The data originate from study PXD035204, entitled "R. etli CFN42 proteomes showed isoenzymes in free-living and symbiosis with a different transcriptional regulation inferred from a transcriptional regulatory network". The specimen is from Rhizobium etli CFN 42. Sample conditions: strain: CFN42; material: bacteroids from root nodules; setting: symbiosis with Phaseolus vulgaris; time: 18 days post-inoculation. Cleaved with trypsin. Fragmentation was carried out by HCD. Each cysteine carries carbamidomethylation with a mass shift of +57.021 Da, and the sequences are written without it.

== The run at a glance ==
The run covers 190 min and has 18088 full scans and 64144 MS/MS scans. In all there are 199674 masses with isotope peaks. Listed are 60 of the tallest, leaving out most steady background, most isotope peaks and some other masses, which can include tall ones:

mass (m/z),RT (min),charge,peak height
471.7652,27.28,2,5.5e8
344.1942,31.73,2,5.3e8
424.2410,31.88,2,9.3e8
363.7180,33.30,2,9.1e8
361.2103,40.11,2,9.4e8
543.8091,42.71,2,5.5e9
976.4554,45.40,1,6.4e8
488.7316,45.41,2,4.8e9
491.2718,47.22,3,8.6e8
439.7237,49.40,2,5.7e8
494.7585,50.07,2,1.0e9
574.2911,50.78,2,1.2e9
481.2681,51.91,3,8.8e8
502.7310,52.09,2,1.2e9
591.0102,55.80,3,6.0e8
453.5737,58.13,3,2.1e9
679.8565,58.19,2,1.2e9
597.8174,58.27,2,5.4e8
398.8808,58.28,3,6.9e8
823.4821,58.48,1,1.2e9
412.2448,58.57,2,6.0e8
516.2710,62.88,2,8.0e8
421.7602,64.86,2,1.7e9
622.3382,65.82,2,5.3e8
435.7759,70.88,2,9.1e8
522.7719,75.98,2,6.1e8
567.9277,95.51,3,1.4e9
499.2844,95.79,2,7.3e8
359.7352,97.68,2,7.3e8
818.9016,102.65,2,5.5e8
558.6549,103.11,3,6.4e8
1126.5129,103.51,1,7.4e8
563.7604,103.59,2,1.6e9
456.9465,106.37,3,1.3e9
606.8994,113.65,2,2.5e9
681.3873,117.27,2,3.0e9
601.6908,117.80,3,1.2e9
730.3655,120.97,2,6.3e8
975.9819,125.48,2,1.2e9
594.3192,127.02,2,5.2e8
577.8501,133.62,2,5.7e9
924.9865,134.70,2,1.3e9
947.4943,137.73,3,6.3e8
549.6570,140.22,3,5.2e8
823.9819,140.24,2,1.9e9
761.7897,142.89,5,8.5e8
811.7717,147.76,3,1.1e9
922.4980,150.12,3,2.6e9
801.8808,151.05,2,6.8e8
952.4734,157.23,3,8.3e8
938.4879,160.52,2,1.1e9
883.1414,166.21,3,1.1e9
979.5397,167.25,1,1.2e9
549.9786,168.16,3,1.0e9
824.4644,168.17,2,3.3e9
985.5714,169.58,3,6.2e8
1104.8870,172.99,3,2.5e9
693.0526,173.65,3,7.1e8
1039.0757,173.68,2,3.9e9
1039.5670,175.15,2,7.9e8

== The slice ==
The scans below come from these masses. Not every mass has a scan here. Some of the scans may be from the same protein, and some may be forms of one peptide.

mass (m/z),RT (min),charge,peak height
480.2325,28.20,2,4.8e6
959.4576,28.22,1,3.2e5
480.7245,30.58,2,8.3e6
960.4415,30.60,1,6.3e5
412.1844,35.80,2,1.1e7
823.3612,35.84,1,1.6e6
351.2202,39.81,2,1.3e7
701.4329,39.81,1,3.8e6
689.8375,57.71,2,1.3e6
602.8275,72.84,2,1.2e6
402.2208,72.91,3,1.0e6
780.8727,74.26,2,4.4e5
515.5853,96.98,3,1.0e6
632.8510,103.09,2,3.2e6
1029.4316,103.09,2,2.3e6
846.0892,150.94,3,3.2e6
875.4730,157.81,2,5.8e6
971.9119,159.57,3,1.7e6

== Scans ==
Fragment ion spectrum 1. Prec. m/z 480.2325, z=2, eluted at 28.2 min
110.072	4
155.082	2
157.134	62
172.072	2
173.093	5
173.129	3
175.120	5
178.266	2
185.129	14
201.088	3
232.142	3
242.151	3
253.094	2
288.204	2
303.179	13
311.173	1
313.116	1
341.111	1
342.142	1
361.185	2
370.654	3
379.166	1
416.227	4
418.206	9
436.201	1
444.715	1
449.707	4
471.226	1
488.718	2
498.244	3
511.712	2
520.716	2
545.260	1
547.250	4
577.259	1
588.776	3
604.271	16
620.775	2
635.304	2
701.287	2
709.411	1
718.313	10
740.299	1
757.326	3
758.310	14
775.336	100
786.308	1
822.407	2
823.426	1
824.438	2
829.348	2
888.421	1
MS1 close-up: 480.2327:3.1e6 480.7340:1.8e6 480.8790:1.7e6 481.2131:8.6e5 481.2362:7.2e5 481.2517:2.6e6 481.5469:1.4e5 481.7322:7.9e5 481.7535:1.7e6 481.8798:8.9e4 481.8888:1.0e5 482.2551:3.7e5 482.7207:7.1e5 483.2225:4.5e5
Peak assignments: 175.120 y1; 232.142 y2; 303.179 y3; 418.206 y4; 547.250 y5; 604.271 y6; 718.313 y7; 775.336 y8; 888.421 y9; 444.715 y9 2+; 185.129 b2; 242.151 b3; 701.287 y7-NH3; 757.326 y8-H2O; 758.310 y8-NH3; 379.166 y8-H2O 2+; 436.201 y9-NH3 2+; 157.134 a2; 471.226 prec-H2O 2+; 172.072 int(GN)
Match: AIGNGEDAGR
Chance of being right: 99%
Competing matches: n/a

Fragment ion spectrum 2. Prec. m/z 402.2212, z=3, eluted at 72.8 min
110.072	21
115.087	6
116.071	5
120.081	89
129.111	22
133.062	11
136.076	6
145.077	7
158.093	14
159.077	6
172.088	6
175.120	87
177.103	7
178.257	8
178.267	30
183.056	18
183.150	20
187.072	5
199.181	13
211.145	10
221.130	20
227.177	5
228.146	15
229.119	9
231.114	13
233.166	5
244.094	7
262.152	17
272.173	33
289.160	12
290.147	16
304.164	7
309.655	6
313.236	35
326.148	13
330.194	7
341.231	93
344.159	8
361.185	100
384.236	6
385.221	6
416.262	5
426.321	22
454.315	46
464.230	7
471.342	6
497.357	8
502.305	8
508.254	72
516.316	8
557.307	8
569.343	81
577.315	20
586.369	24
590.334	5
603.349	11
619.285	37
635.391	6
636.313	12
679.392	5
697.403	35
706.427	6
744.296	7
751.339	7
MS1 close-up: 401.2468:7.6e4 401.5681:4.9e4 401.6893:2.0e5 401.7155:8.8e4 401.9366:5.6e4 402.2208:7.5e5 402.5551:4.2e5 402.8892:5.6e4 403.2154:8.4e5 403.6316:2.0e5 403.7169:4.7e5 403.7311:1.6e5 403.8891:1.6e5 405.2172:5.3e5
Peak assignments: 175.120 y1; 304.164 y2; 361.185 y3; 508.254 y4; 636.313 y5; 751.339 y6; 228.146 b2; 341.231 b3; 454.315 b4; 569.343 b5; 697.403 b6; 158.093 y1-NH3; 344.159 y3-NH3; 619.285 y5-NH3; 309.655 y5-H2O 2+; 679.392 b6-H2O; 313.236 a3; 426.321 a4; 159.077 int(GE-CO); 187.072 int(GE); 199.181 int(IL-CO); 227.177 int(IL); 229.119 int(LD); 244.094 int(DQ); 120.081 Imm-F
Match: RAILDQFGER
Chance of being right: 99%
Competing matches: n/a

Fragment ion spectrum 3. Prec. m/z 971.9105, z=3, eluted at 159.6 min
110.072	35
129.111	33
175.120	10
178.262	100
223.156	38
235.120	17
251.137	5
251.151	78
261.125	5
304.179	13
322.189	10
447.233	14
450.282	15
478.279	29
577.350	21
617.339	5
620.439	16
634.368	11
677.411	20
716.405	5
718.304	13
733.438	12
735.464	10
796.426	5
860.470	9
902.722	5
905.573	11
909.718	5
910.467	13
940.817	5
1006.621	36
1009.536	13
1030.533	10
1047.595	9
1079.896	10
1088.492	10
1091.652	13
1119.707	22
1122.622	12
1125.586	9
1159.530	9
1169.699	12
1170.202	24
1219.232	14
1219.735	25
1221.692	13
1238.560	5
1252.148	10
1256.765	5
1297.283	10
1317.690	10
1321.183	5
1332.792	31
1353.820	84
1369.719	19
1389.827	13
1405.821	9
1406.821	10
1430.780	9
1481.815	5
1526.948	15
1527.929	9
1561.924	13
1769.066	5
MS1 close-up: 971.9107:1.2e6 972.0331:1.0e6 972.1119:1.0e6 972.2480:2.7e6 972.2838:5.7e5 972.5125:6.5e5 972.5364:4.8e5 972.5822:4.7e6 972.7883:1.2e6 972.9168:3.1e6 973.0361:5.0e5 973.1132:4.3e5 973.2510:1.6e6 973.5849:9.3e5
Peak assignments: -
Match: no confident match

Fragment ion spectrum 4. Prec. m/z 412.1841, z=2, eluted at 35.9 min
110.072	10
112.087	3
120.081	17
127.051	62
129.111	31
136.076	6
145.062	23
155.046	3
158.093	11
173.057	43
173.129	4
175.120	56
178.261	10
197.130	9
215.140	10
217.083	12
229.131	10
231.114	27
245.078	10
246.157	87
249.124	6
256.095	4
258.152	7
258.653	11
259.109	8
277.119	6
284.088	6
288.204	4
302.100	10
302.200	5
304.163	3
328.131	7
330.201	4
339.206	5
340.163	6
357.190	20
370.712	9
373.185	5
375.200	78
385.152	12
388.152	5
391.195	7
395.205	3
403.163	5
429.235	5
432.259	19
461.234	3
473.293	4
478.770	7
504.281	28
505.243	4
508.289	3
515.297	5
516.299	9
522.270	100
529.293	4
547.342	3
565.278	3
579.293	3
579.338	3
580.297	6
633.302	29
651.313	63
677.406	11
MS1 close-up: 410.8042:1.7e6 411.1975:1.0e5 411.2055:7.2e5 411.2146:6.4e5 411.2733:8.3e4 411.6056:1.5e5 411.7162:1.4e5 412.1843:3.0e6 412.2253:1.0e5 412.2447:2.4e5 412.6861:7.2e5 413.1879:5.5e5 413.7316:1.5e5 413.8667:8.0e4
Peak assignments: 175.120 y1; 246.157 y2; 375.200 y3; 522.270 y4; 651.313 y5; 173.057 b2; 302.100 b3; 158.093 y1-NH3; 229.131 y2-NH3; 357.190 y3-H2O; 505.243 y4-NH3; 633.302 y5-H2O; 155.046 b2-H2O; 284.088 b3-H2O; 145.062 a2; 217.083 int(DE-CO); 245.078 int(DE); 249.124 int(EF-CO); 259.109 int(EF-H2O); 277.119 int(EF); 112.087 Imm-R-NH3; 120.081 Imm-F
Match: GDEFEAR
Chance of being right: 99%
Competing matches: n/a

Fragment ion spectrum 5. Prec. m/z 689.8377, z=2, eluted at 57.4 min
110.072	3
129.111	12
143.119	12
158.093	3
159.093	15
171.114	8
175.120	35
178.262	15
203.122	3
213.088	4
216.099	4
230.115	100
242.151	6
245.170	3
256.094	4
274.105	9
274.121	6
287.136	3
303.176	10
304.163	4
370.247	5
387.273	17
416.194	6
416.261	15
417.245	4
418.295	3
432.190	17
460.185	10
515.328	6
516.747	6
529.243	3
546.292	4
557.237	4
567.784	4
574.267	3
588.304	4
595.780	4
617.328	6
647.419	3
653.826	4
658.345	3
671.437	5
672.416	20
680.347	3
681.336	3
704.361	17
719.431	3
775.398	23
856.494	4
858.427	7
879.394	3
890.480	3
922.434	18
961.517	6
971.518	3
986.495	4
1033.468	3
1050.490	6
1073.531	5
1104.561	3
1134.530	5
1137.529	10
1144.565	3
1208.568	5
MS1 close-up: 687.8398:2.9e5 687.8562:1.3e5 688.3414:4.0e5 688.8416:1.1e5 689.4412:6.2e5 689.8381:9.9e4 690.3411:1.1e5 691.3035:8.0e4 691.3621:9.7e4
Peak assignments: 175.120 y1; 304.163 y2; 417.245 y3; 546.292 y4; 617.328 y5; 704.361 y6; 775.398 y7; 922.434 y8; 1050.490 y9; 1137.529 y10; 1208.568 y11; 171.114 b2; 242.151 b3; 158.093 y1-NH3; 287.136 y2-NH3; 986.495 y9-CH4SO; 1033.468 y9-NH3; 516.747 y9-H2O 2+; 1073.531 y10-CH4SO; 1144.565 y11-CH4SO; 595.780 y11-H2O 2+; 143.119 a2; 230.115 int(ASA)
Match: GIASQM(+15.99)ASAEIER
Chance of being right: 99%
Competing matches: n/a

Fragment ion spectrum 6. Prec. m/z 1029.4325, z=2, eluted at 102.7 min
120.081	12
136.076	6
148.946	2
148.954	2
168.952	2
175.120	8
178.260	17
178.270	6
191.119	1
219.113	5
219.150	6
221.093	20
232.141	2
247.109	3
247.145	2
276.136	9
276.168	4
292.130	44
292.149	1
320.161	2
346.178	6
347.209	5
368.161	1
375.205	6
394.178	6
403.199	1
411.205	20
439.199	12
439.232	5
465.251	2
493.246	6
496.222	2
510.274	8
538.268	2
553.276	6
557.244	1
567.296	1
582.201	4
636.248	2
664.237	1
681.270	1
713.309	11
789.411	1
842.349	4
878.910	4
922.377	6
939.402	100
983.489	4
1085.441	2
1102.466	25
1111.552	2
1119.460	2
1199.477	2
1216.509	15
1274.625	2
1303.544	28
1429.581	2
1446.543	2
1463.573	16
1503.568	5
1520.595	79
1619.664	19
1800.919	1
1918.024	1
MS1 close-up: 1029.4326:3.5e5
Peak assignments: 175.120 y1; 276.168 y2; 439.232 y3; 553.276 y4; 713.309 y5; 939.402 y7; 1102.466 y8; 1303.544 y10; 1463.573 y11; 1520.595 y12; 1619.664 y13; 221.093 b2; 292.130 b3; 439.199 b4; 538.268 b5; 842.349 b8; 1119.460 b10; 1216.509 b11; 922.377 y7-NH3; 1085.441 y8-NH3; 1446.543 y11-NH3; 1503.568 y12-NH3; 1199.477 b11-NH3; 411.205 a4; 510.274 a5; 191.119 int(AF-CO); 219.113 int(AF); 219.150 int(FV-CO); 247.145 int(FV); 276.136 int(GAF); 375.205 int(GAFV); 664.237 int(PECNY); 120.081 Imm-F; 136.076 Imm-Y
Match: YGAFVGCSNYPECNYTR
Chance of being right: 99%
Competing matches: n/a
Probably mixed in: FFDTASNYGAGHSEEVLGR [z=2] - 232.141 y2; 789.411 y7; 983.489 y9; 1111.552 y11; 1274.625 y12

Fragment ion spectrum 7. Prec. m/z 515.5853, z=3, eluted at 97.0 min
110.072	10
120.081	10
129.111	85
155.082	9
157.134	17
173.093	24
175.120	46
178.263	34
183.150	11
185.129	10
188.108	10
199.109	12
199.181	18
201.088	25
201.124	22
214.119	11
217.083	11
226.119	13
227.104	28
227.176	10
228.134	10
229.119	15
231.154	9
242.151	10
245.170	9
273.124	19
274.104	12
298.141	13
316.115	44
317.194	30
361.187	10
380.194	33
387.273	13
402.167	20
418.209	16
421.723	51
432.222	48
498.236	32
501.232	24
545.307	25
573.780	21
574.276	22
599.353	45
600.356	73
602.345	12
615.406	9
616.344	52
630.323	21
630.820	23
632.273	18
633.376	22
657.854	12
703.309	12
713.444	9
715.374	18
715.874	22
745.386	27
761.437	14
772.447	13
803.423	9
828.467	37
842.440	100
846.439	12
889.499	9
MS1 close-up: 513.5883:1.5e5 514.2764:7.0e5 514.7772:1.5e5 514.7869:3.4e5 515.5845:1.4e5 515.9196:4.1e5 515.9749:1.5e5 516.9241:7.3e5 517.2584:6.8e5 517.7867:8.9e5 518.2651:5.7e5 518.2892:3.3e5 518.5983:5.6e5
Peak assignments: 175.120 y1; 317.194 y3; 432.222 y4; 545.307 y5; 616.344 y6; 745.386 y7; 842.440 y8; 421.723 y8 2+; 217.083 b2; 274.104 b3; 501.232 b5; 632.273 b6; 703.309 b7; 298.141 int(APE)
Match: TDGVQMAPEAIDAAR
Chance of being right: 99%
Competing matches: n/a

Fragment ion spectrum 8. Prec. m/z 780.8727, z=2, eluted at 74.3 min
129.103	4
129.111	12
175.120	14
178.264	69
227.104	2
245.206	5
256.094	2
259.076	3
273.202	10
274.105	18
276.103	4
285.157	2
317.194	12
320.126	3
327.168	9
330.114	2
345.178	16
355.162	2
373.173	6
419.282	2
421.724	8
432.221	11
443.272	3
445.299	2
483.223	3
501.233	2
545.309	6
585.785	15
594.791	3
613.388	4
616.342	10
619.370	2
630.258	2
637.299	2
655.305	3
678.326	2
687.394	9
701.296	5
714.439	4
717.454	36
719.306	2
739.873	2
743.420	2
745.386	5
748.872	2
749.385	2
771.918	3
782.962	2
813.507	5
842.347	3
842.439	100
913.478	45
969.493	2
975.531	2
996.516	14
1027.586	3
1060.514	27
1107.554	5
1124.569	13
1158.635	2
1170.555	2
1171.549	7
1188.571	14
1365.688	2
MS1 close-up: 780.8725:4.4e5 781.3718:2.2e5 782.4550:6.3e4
Relative to scan 7, this peptide measures about 16.00 Da heavier. Shared peaks include scan 7's y1, y3, y4, y5, y6, y7, y8 and y8 2+. Moved by the same mass: scan 7's b7 to 719.306.
Peak assignments: 175.120 y1; 317.194 y3; 432.221 y4; 545.309 y5; 616.342 y6; 745.386 y7; 842.439 y8; 421.724 y8 2+; 913.478 y9; 1060.514 y10; 1188.571 y11; 594.791 y11 2+; 274.105 b3; 373.173 b4; 501.233 b5; 719.306 b7; 996.516 y10-CH4SO; 1124.569 y11-CH4SO; 1170.555 y11-H2O; 1171.549 y11-NH3; 585.785 y11-H2O 2+; 256.094 b3-H2O; 355.162 b4-H2O; 483.223 b5-H2O; 630.258 b6-H2O; 655.305 b7-CH4SO; 701.296 b7-H2O; 345.178 a4; 748.872 prec-CH4SO 2+; 227.104 int(PE); 276.103 int(QM(+15.99)); 285.157 int(GVQ)
Match: TDGVQM(+15.99)APEAIDAAR
Chance of being right: 99%
Competing matches: n/a

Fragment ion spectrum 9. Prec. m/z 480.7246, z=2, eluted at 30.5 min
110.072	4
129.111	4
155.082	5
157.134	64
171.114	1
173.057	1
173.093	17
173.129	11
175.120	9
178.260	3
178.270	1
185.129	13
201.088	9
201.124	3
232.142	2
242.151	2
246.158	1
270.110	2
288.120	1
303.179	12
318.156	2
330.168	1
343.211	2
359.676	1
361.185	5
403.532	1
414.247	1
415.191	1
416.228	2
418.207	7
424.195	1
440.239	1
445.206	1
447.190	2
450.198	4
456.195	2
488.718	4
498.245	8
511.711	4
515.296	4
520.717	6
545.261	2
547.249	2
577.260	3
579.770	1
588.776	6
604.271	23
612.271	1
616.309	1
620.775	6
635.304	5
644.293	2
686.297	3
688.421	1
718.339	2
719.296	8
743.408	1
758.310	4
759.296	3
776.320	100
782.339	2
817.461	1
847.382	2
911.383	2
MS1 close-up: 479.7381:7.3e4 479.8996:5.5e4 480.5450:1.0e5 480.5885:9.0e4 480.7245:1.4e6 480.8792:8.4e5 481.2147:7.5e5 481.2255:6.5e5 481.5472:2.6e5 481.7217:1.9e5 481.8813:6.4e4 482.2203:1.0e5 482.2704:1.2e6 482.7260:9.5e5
Compared with scan 1, the neutral mass is about 0.98 Da heavier. Recurring here: scan 1's b2, b3, y1, y2, y3, y4, y5 and y6. Moved by the same mass, divided by the ion's charge: that scan's y7 to 719.296, y8 to 776.320, y9 2+ to 445.206.
Peak assignments: 175.120 y1; 232.142 y2; 303.179 y3; 418.207 y4; 547.249 y5; 604.271 y6; 719.296 y7; 776.320 y8; 445.206 y9 2+; 185.129 b2; 242.151 b3; 758.310 y8-H2O; 759.296 y8-NH3; 157.134 a2; 171.114 int(IG); 173.057 int(GN(+0.98))
Match: AIGN(+0.98)GEDAGR
Chance of being right: 99%
Competing matches: n/a

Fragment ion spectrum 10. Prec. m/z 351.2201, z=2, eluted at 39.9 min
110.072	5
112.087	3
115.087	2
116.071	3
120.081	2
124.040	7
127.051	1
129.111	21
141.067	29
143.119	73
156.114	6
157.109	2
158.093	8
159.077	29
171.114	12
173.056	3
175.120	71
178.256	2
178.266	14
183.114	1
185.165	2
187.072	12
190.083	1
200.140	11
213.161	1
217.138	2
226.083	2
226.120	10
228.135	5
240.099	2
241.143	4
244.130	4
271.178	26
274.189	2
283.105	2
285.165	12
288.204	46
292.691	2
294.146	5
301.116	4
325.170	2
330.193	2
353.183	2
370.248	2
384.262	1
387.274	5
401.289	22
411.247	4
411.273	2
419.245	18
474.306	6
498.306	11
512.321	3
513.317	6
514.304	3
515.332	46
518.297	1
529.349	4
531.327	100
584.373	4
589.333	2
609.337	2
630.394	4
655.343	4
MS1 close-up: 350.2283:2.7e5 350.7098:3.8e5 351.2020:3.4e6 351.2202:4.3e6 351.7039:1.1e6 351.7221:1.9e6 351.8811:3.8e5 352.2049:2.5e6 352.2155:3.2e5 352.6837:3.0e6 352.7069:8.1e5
Peak assignments: 175.120 y1; 288.204 y2; 387.274 y3; 474.306 y4; 531.327 y5; 630.394 y6; 171.114 b2; 228.135 b3; 157.109 y1-H2O; 158.093 y1-NH3; 271.178 y2-NH3; 370.248 y3-NH3; 513.317 y5-H2O; 514.304 y5-NH3; 143.119 a2; 200.140 a3; 185.165 int(VI-CO); 213.161 int(VI); 226.120 int(VGS-H2O); 244.130 int(VGS); 112.087 Imm-R-NH3
Match: AVGSVIR
Chance of being right: 95%
Competing matches: n/a

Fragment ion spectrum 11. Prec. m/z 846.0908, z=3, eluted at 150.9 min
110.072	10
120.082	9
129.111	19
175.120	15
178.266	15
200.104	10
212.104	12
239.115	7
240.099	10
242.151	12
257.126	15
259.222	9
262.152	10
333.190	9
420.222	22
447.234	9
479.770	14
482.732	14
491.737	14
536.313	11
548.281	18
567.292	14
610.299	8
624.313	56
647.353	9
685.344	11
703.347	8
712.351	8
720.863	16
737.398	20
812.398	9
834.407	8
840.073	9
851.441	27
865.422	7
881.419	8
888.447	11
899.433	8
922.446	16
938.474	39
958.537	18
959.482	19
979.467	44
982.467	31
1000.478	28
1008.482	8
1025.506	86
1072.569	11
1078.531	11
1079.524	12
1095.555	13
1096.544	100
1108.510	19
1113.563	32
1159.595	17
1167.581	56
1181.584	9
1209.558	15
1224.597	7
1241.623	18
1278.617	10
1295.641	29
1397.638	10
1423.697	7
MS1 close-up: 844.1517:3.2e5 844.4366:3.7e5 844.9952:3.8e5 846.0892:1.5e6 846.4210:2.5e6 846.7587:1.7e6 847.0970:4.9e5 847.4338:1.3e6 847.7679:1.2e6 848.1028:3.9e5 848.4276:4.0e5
Peak assignments: 175.120 y1; 262.152 y2; 333.190 y3; 420.222 y4; 567.292 y5; 624.313 y6; 737.398 y7; 851.441 y8; 938.474 y9; 1025.506 y10; 1096.544 y11; 1167.581 y12; 1295.641 y13; 1423.697 y14; 712.351 y14 2+; 212.104 b2; 610.299 b6; 812.398 b8; 899.433 b9; 1000.478 b10; 1113.563 b11; 1241.623 b12; 834.407 y8-NH3; 1008.482 y10-NH3; 1078.531 y11-H2O; 1079.524 y11-NH3; 1278.617 y13-NH3; 703.347 y14-H2O 2+; 881.419 b9-H2O; 982.467 b10-H2O; 1095.555 b11-H2O; 1224.597 b12-NH3; 200.104 int(QA); 242.151 int(LQ); 257.126 int(QQ); 120.082 Imm-F
Match: NPGPPFTTSTLQQAASSNLGFSASR
Chance of being right: 98%
Competing matches: n/a

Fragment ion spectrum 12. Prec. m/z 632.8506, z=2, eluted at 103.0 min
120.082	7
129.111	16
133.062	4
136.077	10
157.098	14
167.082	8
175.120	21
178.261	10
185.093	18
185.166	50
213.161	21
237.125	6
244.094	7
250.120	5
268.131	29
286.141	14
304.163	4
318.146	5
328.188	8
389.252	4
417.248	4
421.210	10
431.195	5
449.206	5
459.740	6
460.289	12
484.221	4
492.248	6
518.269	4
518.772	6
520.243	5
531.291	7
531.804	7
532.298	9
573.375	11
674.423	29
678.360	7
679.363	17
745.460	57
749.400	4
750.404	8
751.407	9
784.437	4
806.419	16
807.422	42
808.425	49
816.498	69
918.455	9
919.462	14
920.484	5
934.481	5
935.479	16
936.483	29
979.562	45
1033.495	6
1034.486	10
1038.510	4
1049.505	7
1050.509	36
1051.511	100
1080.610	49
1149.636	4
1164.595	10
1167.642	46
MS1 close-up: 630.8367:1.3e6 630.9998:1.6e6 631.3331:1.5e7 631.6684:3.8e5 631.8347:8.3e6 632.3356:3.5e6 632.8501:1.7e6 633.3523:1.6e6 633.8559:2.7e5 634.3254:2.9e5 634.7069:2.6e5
Peak assignments: 175.120 y1; 389.252 y3; 460.289 y4; 573.375 y5; 674.423 y6; 745.460 y7; 816.498 y8; 979.562 y9; 1080.610 y10; 1167.642 y11; 185.093 b2; 286.141 b3; 449.206 b4; 520.243 b5; 531.804 y10-H2O 2+; 532.298 y10-NH3 2+; 1149.636 y11-H2O; 167.082 b2-H2O; 268.131 b3-H2O; 431.195 b4-H2O; 157.098 a2; 421.210 a4; 492.248 a5; 136.077 Imm-Y
Match: PSTYAATLATLR
Chance of being right: 99%
Competing matches: n/a

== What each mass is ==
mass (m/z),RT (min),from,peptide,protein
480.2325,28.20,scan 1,AIGNGEDAGR,topA
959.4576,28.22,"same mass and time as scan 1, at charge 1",AIGNGEDAGR,topA
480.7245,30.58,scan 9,AIGN(+0.98)GEDAGR,topA
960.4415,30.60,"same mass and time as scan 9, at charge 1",AIGN(+0.98)GEDAGR,topA
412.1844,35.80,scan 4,GDEFEAR,topA
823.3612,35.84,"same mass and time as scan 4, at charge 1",GDEFEAR,topA
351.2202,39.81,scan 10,AVGSVIR,topA
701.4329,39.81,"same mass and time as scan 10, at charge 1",AVGSVIR,topA
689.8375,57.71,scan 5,GIASQM(+15.99)ASAEIER,topA
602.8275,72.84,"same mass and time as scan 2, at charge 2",RAILDQFGER,topA
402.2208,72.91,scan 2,RAILDQFGER,topA
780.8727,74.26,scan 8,TDGVQM(+15.99)APEAIDAAR,topA
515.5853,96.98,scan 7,TDGVQMAPEAIDAAR,topA
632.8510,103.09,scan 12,PSTYAATLATLR,topA
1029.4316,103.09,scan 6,YGAFVGCSNYPECNYTR,topA
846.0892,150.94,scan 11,NPGPPFTTSTLQQAASSNLGFSASR,topA
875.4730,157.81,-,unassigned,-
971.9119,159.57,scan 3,unassigned,-

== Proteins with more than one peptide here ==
- Scans 1, 2, 4, 5, 6, 7, 8, 9, 10, 11 and 12: 9 peptides of DNA topoisomerase 1 (topA, Q2K9P9). These scans cover residues 204-210, 223-232, 255-279, 306-330, 384-396, 414-420, 491-502 and 623-639 of its 884 residues.